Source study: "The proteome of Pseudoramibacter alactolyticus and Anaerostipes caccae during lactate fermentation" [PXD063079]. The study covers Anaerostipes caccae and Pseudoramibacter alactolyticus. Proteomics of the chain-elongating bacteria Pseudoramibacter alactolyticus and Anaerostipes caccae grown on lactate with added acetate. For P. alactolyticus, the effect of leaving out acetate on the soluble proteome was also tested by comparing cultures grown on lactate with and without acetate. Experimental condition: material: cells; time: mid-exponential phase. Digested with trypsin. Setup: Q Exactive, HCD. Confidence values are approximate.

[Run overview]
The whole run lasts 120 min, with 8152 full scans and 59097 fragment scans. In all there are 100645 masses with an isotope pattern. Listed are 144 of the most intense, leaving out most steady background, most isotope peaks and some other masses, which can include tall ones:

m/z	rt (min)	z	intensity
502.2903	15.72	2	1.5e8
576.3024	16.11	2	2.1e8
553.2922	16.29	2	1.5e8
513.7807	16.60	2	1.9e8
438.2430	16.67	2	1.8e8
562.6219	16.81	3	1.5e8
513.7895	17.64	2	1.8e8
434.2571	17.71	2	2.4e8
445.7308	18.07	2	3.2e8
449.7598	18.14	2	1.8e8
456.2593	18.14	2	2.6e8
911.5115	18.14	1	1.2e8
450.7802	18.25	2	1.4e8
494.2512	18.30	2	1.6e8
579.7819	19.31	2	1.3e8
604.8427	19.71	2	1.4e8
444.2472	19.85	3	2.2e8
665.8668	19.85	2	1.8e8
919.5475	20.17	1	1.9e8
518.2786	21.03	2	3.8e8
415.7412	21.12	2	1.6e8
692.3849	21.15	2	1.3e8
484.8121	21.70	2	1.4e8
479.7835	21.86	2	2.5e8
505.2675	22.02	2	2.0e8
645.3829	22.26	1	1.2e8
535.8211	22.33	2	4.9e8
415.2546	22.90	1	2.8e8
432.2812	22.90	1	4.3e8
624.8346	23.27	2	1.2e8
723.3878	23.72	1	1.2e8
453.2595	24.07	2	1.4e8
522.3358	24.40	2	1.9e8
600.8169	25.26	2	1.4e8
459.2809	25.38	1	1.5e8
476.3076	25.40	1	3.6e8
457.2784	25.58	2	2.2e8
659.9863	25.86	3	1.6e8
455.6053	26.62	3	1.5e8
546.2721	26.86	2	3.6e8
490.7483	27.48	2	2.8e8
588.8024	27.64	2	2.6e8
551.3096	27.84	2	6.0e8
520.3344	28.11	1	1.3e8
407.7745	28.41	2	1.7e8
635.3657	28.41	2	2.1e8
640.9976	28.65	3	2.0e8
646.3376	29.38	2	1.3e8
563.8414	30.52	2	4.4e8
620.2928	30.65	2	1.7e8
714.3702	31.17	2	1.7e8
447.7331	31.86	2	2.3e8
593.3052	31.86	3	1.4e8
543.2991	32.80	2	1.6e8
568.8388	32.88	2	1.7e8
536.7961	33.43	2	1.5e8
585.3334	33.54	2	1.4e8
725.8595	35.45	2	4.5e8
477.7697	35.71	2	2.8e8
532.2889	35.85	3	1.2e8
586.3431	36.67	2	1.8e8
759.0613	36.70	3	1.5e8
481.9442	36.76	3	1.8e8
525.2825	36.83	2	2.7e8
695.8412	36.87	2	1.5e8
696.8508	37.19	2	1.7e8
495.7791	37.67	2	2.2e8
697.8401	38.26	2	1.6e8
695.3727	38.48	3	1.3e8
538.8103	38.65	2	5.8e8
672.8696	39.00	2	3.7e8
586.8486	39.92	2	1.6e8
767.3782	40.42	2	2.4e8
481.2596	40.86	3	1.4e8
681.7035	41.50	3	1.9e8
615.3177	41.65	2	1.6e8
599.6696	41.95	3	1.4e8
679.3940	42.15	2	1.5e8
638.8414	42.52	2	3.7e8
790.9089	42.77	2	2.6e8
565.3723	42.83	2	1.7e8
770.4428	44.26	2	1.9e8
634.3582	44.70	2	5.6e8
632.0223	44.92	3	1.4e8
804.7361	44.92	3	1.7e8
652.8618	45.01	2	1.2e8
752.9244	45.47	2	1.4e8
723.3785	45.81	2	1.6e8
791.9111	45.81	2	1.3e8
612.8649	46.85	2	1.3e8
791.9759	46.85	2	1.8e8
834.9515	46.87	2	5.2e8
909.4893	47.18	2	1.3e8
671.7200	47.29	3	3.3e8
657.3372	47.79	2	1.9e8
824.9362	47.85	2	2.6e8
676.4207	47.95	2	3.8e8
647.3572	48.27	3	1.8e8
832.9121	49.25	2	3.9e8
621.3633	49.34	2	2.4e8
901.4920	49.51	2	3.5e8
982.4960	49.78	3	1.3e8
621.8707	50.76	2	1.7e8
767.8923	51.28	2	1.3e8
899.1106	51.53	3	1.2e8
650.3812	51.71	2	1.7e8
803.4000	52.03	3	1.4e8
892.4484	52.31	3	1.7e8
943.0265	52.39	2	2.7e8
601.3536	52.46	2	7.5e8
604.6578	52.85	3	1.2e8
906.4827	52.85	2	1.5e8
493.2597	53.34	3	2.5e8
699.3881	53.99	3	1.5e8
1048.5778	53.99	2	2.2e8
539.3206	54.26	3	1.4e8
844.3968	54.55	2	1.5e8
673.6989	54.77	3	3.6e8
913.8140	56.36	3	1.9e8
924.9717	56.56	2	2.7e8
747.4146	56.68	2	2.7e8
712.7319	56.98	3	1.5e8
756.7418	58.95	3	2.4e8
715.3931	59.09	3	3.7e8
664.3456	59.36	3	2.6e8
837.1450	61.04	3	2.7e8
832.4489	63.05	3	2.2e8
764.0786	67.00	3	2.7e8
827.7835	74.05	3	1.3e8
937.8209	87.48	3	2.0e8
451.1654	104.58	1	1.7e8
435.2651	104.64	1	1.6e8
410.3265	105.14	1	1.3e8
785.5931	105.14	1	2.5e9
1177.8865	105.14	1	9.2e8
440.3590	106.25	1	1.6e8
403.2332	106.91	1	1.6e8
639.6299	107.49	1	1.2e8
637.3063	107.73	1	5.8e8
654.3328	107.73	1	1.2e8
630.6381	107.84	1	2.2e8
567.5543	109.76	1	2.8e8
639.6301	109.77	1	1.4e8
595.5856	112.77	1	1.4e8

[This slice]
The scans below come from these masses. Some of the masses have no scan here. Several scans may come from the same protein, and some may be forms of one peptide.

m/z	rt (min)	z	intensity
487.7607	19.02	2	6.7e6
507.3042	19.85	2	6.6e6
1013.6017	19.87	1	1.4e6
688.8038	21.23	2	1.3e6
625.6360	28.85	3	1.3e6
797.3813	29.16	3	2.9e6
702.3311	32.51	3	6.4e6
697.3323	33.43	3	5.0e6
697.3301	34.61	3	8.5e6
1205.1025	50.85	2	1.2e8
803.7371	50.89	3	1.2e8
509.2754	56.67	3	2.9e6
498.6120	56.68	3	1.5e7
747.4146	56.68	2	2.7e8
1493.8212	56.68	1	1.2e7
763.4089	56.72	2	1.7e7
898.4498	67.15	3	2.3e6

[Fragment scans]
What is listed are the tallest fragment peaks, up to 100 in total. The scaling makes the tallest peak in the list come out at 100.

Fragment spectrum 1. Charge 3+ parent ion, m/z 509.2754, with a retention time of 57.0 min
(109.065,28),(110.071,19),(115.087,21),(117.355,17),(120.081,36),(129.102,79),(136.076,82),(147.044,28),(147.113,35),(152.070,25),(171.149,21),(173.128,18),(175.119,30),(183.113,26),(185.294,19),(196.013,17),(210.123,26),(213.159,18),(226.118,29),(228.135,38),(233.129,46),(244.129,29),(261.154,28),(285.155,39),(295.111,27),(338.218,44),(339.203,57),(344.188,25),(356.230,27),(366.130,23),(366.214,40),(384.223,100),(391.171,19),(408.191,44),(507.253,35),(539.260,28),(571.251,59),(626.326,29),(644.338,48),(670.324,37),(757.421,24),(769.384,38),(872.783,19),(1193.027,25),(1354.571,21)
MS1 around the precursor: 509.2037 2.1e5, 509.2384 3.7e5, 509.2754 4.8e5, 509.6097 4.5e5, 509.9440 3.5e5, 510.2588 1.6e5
Matches: {"QVGVPYIVVFM[Dioxidation]NK": 0.90}
Ions assigned: b4 384.22; imm. Y 136.08; y1-H2O 129.10; y4 571.25; b6 644.34; b4-H2O 366.21; b3 285.16; y6 769.38; b2 228.14; y5 670.32; imm. F 120.08; y1 147.11; b6-H2O 626.33; y2-NH3 244.13; y2 261.15; a4 356.23; b2-H2O 210.12; b7 757.42; IV internal 213.16

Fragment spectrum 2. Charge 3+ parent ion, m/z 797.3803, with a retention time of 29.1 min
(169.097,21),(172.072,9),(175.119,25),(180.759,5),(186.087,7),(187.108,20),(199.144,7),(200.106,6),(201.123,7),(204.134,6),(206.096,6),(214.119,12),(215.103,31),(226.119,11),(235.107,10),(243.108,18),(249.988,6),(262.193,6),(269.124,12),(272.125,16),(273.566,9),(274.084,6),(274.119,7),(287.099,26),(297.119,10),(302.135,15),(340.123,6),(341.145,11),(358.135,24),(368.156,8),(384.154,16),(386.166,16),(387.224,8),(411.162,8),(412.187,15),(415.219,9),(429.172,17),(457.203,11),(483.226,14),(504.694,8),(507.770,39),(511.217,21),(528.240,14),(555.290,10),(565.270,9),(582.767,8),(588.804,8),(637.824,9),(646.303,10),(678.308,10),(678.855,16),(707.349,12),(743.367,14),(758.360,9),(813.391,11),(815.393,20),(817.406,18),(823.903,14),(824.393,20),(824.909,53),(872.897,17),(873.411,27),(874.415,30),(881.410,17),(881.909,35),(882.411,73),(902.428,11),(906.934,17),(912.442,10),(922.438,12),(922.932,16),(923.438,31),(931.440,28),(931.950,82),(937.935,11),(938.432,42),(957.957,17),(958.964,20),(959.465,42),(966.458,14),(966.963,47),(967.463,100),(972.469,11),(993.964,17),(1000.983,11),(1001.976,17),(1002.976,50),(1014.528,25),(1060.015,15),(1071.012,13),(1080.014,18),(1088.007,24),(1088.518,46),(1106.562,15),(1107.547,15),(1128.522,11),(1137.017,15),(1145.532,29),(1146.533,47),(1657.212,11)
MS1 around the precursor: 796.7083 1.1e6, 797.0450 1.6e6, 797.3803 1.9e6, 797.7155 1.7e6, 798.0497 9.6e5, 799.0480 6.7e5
Matches: unknown

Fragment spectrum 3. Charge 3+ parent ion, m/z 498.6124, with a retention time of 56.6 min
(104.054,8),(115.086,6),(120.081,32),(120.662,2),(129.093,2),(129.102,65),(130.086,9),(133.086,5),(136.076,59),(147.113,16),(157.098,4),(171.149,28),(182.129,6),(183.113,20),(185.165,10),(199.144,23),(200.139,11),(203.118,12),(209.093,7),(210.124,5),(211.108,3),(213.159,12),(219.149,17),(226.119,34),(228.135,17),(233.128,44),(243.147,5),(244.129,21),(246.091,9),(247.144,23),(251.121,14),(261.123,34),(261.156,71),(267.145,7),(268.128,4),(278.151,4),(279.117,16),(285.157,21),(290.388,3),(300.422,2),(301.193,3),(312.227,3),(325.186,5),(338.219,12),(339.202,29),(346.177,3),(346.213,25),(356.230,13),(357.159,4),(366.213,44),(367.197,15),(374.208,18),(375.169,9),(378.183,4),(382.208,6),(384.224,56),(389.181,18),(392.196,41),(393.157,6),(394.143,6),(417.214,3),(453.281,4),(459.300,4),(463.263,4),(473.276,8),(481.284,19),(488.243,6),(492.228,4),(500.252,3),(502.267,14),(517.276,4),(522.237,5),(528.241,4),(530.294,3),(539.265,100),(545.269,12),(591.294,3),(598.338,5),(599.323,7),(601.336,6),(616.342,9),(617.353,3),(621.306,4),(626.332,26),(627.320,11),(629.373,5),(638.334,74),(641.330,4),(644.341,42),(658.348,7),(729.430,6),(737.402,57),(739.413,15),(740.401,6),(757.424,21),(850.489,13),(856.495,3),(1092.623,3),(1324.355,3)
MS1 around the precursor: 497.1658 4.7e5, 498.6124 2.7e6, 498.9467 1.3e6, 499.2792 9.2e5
Against scan 1, the neutral mass is about 31.99 Da lighter. Recurring here: that scan's b2, b3, b4, b6, b7, y1 and y2. Moved by the same mass: that scan's y4 to 539.27, y5 to 638.33, y6 to 737.40.
Matches: {"QVGVPYIVVFMNK": 0.99}
Ions assigned: y4 539.27; y5 638.33; y2 261.16; y1-H2O 129.10; imm. Y 136.08; y6 737.40; b4 384.22; b4-H2O 366.21; PY-CO internal 233.13; b6 644.34; y3 392.20; PY internal 261.12; imm. F 120.08; VV-CO internal 171.15; b6-H2O 626.33; VVF internal 346.21; VV internal 199.14; VF internal 247.14; y2-NH3 244.13; b3 285.16; b7 757.42; PYI internal 374.21; b2 228.14; VF-CO internal 219.15; FM internal 279.12; y1 147.11; b7-H2O 739.41; b4-NH3 367.20; FM-CO internal 251.12; a4 356.23; y7 850.49; IV internal 213.16; b6-NH3 627.32; a2 200.14; IV-CO internal 185.17; a6 616.34; y1-NH3 130.09; MN internal 246.09; y3-NH3 375.17; imm. M 104.05; VPYI internal 473.28; b3-H2O 267.15; a7 729.43; b7-NH3 740.40; FMN internal 393.16; y2-H2O 243.15; y4-NH3 522.24; b2-H2O 210.12; b5-H2O 463.26; VFM internal 378.18; b3-NH3 268.13; IVVF internal 459.30; VFMN internal 492.23; y5-NH3 621.31; VG internal 157.10; b8 856.50; GVPY internal 417.21; b2-NH3 211.11; IVV internal 312.23

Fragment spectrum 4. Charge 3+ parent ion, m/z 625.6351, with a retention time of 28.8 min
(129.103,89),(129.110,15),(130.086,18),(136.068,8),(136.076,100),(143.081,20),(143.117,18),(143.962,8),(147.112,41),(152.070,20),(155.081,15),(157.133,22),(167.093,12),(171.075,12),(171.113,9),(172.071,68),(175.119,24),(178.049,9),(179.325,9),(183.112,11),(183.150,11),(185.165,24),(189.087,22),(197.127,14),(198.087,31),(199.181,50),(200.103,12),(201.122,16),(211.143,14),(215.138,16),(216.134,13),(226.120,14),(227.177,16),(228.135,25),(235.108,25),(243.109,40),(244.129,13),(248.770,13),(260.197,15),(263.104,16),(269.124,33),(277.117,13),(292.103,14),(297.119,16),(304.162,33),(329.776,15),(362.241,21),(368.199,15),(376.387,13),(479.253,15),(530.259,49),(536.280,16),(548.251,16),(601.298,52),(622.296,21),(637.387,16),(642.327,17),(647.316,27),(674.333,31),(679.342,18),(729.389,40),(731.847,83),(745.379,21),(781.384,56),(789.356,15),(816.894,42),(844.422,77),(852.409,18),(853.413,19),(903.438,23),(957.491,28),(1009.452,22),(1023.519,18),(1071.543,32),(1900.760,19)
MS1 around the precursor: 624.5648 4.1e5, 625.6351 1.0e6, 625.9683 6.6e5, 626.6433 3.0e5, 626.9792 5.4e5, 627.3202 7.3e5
Matches: {"GNAAVDFENIDKAPEER": 0.99}
Ions assigned: y12++ 731.85; y7 844.42; b2 172.07; y13++ 781.38; y5 601.30; y4 530.26; y14++ 816.89; b3 243.11; y6 729.39; y2 304.16; y9 1071.54; y11++ 674.33; y8 957.49; y1 175.12; y15++ 852.41; y9++ 536.28; b4-NH3 297.12; y8++ 479.25

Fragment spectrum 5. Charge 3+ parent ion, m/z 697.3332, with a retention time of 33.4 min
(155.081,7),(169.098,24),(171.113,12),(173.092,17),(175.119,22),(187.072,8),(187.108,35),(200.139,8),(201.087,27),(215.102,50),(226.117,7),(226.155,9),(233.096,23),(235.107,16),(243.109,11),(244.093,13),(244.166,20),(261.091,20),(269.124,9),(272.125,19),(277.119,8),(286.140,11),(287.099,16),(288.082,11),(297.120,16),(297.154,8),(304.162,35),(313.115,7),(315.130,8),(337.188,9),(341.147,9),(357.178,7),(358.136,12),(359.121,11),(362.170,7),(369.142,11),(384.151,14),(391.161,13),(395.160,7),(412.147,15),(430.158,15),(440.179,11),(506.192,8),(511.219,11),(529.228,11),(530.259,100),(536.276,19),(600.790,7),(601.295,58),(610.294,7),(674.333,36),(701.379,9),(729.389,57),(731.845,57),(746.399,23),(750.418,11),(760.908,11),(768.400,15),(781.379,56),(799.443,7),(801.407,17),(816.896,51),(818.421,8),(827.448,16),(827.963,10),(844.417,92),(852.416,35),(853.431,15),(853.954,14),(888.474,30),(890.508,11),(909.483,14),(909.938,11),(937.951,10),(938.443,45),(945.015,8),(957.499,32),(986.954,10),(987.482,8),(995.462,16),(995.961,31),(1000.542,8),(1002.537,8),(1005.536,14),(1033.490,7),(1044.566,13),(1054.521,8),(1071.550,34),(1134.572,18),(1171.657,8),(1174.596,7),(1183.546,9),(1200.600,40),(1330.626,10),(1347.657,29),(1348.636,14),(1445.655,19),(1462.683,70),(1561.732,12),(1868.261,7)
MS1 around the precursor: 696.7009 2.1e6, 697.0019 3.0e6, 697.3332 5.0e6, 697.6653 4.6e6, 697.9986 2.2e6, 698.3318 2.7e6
Against scan 4, this peptide measures about 215.09 Da heavier. Recurring here: scan 4's y8, y9, y9++, y11++, y12++, y13++, y14++ and y15++.
Matches: {"VDGN[Deamidated]AAVDFENIDKAPEER": 0.60, "VDGNAAVDFENIDKAPEER picked at isotope +1": 0.35}
Ions assigned, taking the likeliest candidate: y4 530.26; y7 844.42; y12 1462.68; y5 601.30; y12++ 731.85; y6 729.39; y13++ 781.38; y14++ 816.90; b2 215.10; y17++ 938.44; y10 1200.60; y11++ 674.33; y15++ 852.42; a2 187.11; y2 304.16; y9 1071.55; y8 957.50; y18++ 995.96; y11 1347.66; AP internal 169.10; y1 175.12; y12-NH3 1445.66; y9++ 536.28; b3 272.13; FEN internal 391.16; EN internal 244.09; y13 1561.73; AV internal 171.11; y16++ 909.94; DGN[Deamidated] internal 288.08; b6-H2O 511.22; b4-H2O 369.14; b5-H2O 440.18; DGN[Deamidated]A internal 359.12; b6 529.23; AVD internal 286.14; y18-H2O++ 986.95; y11-NH3 1330.63; y10-NH3 1183.55; DFEN internal 506.19; GN[Deamidated]AA internal 315.13; FE internal 277.12; N[Deamidated]A internal 187.07; y9-NH3 1054.52; KA internal 200.14; VDF internal 362.17; ENI internal 357.18; y10++ 600.79

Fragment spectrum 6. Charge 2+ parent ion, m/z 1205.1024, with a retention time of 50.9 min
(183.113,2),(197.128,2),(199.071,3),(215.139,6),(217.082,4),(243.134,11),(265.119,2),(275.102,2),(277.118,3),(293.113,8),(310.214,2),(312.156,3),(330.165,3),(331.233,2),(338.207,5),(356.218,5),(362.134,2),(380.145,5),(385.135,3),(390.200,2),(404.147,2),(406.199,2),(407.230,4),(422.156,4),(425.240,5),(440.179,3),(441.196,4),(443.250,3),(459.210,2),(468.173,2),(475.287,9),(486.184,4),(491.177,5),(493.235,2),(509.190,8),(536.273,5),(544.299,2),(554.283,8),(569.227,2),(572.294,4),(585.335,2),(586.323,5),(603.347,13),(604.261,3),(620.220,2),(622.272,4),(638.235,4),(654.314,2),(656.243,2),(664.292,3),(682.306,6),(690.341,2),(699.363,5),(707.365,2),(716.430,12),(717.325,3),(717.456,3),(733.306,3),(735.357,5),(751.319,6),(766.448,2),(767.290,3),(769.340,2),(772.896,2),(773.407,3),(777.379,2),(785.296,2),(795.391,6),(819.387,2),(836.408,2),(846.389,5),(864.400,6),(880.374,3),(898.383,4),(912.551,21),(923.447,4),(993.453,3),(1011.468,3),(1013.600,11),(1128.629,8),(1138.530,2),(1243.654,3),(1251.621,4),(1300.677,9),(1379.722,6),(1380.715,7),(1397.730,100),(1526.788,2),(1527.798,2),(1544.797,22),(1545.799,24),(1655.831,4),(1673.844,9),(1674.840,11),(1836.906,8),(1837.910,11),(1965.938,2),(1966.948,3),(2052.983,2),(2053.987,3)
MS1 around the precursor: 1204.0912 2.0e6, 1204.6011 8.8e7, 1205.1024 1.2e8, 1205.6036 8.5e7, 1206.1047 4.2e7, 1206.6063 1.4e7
Matches: {"ELLSEYEFPGDDTPVIQGSALK picked at isotope +1": 0.99}
Ions assigned: y14 1397.73; y15 isotope 1545.80; y15 1544.80; y9 912.55; y6 603.35; y7 716.43; y10 1013.60; b2 243.13; y16 isotope 1674.84; y17 isotope 1837.91; y13 1300.68; y16 1673.84; y5 475.29; EY internal 293.11; y11 1128.63; SEYE internal 509.19; b5-H2O 554.28; y17 1836.91; y14-NH3 1380.72; y14-H2O 1379.72; a2 215.14; b7 864.40; y14++ 699.36; b3-H2O 338.21; SEY internal 380.15; b6 735.36; b3 356.22; b4-H2O 425.24; y6-NH3 586.32; b7-H2O 846.39; PGDDT internal 486.18; EYE internal 422.16; b5 572.29; SE internal 217.08; y16-H2O 1655.83; SE-H2O internal 199.07; YEF internal 440.18; LSE-H2O internal 312.16; PGDD internal 385.14; b8 1011.47; y19 isotope 2053.99; LSE internal 330.17; y18 isotope 1966.95; y12 1243.65; EF internal 277.12; b4 443.25; b8-H2O 993.45; PV internal 197.13; y15-H2O isotope 1527.80; y15-H2O 1526.79; a6 707.37; y15++ 772.90; y19 2052.98; EY-CO internal 265.12; EYE-H2O internal 404.15; y6-H2O 585.34; EY-H2O internal 275.10; y3 331.23; PVI internal 310.21; SEY-H2O internal 362.13; EYEF internal 569.23; a7 836.41; y18 1965.94; a5 544.30

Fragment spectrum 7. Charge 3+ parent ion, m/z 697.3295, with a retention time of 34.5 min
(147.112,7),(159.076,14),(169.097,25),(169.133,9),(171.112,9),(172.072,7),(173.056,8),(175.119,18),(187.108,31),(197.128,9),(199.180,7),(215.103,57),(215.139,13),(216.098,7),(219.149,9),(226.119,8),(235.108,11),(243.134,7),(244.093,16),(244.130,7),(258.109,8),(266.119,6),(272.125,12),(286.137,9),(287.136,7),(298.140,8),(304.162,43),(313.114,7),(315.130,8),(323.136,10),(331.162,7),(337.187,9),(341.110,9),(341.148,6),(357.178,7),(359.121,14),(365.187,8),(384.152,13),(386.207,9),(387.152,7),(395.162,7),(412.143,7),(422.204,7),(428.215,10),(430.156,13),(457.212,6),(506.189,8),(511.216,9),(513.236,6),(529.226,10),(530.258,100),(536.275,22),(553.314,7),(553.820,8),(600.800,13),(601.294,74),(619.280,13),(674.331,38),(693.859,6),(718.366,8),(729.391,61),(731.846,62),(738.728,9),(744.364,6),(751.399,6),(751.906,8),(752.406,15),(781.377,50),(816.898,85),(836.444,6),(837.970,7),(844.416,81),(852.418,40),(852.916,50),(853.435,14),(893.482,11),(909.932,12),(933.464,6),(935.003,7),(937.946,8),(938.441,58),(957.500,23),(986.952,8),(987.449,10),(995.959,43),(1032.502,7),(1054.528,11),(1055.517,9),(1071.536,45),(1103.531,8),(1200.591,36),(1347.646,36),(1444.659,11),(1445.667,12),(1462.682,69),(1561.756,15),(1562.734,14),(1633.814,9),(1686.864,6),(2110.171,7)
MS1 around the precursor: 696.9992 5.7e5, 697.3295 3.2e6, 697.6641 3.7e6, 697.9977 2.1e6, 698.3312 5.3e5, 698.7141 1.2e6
Relative to scan 4, this peptide measures about 215.08 Da heavier. Recurring here: that scan's y8, y9, y9++, y11++, y12++, y13++, y14++ and y15++. Moved by the same mass: that scan's b2 to 387.15 (b4 here).
Matches: {"VDGN[Deamidated]AAVDFENIDKAPEER": 0.99}
Ions assigned: y4 530.26; y14++ 816.90; y7 844.42; y5 601.29; y12 1462.68; y12++ 731.85; y6 729.39; y17++ 938.44; b2 215.10; y13++ 781.38; y15++ isotope 852.92; y9 1071.54; y18++ 995.96; y2 304.16; y15++ 852.42; y11++ 674.33; y10 1200.59; y11 1347.65; a2 187.11; AP internal 169.10; y8 957.50; y9++ 536.28; y1 175.12; EN internal 244.09; y13 1561.76; DGN[Deamidated]A internal 359.12; y10++ 600.80; b3 272.13; y12-NH3 1445.67; y16++ 909.93; y9-NH3 1054.53; y18-NH3++ 987.45; b6 529.23; AV internal 171.11; b6-H2O 511.22; GN[Deamidated]AA internal 315.13; DFEN internal 506.19; DG internal 173.06; N[Deamidated]AA internal 258.11; y18-H2O++ 986.95; APE internal 298.14; y2-NH3 287.14; a3 244.13; EN-CO internal 216.10; b4 387.15; ENI internal 357.18; y4-NH3 513.24

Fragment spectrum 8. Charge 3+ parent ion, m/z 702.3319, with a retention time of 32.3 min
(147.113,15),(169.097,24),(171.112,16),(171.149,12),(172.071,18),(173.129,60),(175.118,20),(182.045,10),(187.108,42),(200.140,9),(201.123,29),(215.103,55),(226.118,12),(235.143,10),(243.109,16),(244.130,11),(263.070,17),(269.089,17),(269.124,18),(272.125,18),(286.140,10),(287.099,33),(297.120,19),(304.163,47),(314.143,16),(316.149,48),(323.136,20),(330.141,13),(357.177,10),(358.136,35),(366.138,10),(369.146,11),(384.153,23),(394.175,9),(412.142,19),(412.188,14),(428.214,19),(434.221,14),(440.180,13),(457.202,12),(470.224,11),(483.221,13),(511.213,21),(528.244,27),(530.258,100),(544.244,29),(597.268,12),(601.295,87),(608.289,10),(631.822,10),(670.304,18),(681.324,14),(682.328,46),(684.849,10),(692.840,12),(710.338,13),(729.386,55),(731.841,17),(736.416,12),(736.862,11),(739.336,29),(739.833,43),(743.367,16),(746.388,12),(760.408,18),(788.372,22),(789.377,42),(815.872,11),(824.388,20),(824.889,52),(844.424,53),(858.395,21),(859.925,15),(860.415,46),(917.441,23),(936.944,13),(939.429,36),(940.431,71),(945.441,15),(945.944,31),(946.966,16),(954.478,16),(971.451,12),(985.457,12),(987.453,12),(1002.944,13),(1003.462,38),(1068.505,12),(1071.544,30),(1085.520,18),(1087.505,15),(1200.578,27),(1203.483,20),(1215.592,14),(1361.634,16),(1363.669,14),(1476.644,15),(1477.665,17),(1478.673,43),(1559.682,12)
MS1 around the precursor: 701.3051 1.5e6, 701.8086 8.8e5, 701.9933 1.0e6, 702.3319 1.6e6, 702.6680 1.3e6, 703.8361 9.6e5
Matches: no confident match

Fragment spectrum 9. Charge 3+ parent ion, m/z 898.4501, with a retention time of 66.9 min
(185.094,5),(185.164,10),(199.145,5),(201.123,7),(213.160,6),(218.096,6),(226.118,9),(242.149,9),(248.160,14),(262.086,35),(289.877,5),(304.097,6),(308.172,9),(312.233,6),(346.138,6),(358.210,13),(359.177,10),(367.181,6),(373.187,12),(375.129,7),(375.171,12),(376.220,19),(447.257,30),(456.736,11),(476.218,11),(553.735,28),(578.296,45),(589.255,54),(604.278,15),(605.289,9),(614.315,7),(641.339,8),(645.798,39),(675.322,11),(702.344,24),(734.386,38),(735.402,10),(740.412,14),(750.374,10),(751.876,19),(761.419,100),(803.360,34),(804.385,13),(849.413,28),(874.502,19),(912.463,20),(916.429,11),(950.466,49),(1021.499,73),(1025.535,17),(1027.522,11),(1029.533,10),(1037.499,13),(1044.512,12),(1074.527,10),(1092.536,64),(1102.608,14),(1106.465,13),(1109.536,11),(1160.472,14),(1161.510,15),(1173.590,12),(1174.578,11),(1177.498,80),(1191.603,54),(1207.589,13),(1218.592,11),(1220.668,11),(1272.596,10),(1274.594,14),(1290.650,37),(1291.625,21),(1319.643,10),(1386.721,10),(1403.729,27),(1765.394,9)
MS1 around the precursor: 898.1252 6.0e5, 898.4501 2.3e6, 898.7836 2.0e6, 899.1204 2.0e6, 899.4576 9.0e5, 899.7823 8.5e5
Matches: {"NM[Oxidation]ITGAAQMDGAILVVAATDGVMAQTK": 0.99}
Ions assigned: b12 1177.50; y10 1021.50; y11 1092.54; y12 1191.60; y9 950.47; y5 578.30; y7 734.39; b2 262.09; y4 447.26; y8 849.41; y3 376.22; b6 604.28; y2 248.16; b12-NH3 1160.47; y3-H2O 358.21; b11 1106.47; y12-H2O 1173.59; b3 375.17; b7 675.32; y12-NH3 1174.58; b4 476.22; GVMA internal 359.18; y14-NH3 1386.72; LV-CO internal 185.16; y11-H2O 1074.53; GAI internal 242.15; MDG internal 304.10; LV internal 213.16; VV internal 199.15

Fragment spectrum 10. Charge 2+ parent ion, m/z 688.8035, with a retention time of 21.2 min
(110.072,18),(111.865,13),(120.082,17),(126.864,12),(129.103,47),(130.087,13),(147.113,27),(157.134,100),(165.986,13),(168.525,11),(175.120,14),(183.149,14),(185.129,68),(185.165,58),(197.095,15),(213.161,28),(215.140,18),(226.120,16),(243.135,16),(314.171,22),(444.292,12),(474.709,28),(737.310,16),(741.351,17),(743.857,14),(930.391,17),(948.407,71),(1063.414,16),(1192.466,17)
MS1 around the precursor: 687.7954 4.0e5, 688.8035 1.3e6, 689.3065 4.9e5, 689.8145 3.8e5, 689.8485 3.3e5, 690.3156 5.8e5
Matches: {"ALEDPNSEW[Oxidation]GDK": 0.35}
Ions assigned: a2 157.13; y8 948.41; b2 185.13; y1-H2O 129.10; y8++ 474.71; y1 147.11; b3 314.17; LE-CO internal 215.14; y8-H2O 930.39; y6 737.31; LE internal 243.14; y1-NH3 130.09

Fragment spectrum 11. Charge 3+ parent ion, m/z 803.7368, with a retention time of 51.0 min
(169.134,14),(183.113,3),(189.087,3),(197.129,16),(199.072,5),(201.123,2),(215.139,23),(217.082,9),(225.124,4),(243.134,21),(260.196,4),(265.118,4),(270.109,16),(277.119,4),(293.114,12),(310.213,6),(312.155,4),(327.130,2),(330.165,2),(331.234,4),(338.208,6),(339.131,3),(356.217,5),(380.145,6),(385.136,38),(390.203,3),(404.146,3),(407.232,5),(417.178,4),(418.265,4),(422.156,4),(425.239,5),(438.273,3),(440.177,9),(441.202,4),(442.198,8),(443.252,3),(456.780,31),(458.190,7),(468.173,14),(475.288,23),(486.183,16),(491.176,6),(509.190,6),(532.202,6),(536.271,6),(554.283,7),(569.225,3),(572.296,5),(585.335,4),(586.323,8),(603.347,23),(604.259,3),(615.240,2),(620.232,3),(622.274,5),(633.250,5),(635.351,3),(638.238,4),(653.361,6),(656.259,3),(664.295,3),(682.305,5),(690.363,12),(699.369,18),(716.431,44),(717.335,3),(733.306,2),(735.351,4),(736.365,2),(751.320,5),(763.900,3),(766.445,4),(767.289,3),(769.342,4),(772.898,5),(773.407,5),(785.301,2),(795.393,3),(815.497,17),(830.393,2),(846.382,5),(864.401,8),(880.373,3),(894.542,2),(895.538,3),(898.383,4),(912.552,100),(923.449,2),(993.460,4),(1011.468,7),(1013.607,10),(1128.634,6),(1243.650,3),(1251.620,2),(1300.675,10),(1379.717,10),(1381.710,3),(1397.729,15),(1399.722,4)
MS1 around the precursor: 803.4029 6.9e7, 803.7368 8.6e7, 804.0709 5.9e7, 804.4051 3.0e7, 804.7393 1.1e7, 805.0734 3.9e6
Matches: {"ELLSEYEFPGDDTPVIQGSALK picked at isotope +1": 0.99}
Ions assigned: y9 912.55; y7 716.43; PGDD internal 385.14; y9++ 456.78; a2 215.14; y5 475.29; y6 603.35; b2 243.13; y14++ 699.37; y8 815.50; PGD internal 270.11; PV internal 197.13; PGDDT internal 486.18; y14 1397.73; PV-CO internal 169.13; EY internal 293.11; y14-H2O++ 690.36; y10 1013.61; y13 1300.68; y14-H2O 1379.72; SE internal 217.08; y6-NH3 586.32; b7 864.40; b5-H2O 554.28; b8 1011.47; SEYE internal 509.19; b3-H2O 338.21; SEY internal 380.15; PVI internal 310.21; y11 1128.63; SE-H2O internal 199.07; b3 356.22; y15++ 772.90; b4-H2O 425.24; b5 572.30; b7-H2O 846.38; b2-H2O 225.12; b8-H2O 993.46; EF internal 277.12; LSE-H2O internal 312.16; y6-H2O 585.34; y3 331.23; EYE internal 422.16; EY-CO internal 265.12; y4 418.27; FPGD internal 417.18; y2 260.20; b6 735.35; PVIQ internal 438.27; SE-CO internal 189.09; y9-H2O isotope 895.54; y12 1243.65; y15-H2O++ 763.90; EYEF internal 569.23; EYE-H2O internal 404.15; b4 443.25; y4-NH3++ 201.12; y9-H2O 894.54; LSE internal 330.17

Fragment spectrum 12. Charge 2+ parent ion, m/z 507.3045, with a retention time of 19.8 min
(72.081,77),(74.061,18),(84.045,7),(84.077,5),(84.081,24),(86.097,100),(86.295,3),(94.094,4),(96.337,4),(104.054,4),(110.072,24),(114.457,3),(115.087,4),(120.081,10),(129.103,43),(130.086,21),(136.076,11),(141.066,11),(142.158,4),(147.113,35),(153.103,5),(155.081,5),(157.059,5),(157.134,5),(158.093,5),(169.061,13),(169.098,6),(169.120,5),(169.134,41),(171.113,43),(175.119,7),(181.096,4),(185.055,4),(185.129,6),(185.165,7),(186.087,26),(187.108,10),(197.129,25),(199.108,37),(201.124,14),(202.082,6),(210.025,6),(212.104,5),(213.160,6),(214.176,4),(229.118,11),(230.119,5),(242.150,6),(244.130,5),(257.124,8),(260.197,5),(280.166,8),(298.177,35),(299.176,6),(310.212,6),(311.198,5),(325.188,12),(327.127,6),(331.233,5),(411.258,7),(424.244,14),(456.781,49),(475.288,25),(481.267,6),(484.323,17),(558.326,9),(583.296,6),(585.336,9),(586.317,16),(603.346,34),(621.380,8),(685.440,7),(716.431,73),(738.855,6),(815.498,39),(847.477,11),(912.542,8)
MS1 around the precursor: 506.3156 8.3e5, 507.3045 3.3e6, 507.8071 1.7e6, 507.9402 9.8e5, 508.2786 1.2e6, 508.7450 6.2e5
Matches: {"TPVIQGSALK": 0.99}
Ions assigned: imm. L/I 86.10; imm. V 72.08; y7 716.43; y9++ 456.78; a2 171.11; y1-H2O 129.10; PV-CO internal 169.13; y8 815.50; b2 199.11; b3 298.18; y1 147.11; y6 603.35; QG internal 186.09; PV internal 197.13; y5 475.29; imm. K-NH3 84.08; y1-NH3 130.09; a1 74.06; y6-NH3 586.32; y6-H2O 585.34; b3-H2O 280.17; y9 912.54; imm. Q-NH3 84.05; VI-CO internal 185.17; b4 411.26; IQ internal 242.15; VI internal 213.16; PVI internal 310.21; AL internal 185.13; AL-CO internal 157.13; y3 331.23; y2 260.20; QG-CO internal 158.09; b2-H2O 181.10

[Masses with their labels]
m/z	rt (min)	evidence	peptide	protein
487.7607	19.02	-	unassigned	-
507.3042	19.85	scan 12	TPVIQGSALK	tuf
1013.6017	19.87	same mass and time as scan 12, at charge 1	TPVIQGSALK	tuf
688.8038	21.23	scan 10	ALEDPNSEW[Oxidation]GDK (only a guess)	tuf, if the peptide is right
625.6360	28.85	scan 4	GNAAVDFENIDKAPEER	tuf
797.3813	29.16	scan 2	unassigned	-
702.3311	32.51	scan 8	unassigned	-
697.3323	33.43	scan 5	VDGN[Deamidated]AAVDFENIDKAPEER (uncertain)	tuf
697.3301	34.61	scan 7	VDGN[Deamidated]AAVDFENIDKAPEER	tuf
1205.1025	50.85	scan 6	ELLSEYEFPGDDTPVIQGSALK picked at isotope +1	tuf
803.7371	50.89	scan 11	ELLSEYEFPGDDTPVIQGSALK picked at isotope +1	tuf
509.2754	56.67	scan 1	QVGVPYIVVFM[Dioxidation]NK	tuf
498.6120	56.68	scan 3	QVGVPYIVVFMNK	tuf
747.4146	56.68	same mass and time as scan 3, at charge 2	QVGVPYIVVFMNK	tuf
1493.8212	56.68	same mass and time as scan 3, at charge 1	QVGVPYIVVFMNK	tuf
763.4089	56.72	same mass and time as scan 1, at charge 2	QVGVPYIVVFM[Dioxidation]NK	tuf
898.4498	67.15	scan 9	NM[Oxidation]ITGAAQMDGAILVVAATDGVMAQTK	tuf

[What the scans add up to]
- Scans 1, 3, 4, 5, 6, 7, 9, 11 and 12: 6 peptides of Elongation factor Tu (tuf, B0MHF0, Anaerostipes caccae). These scans cover residues 40-58, 92-118, 126-138 and 157-178 of its 397 residues. Scan 10 may belong here too.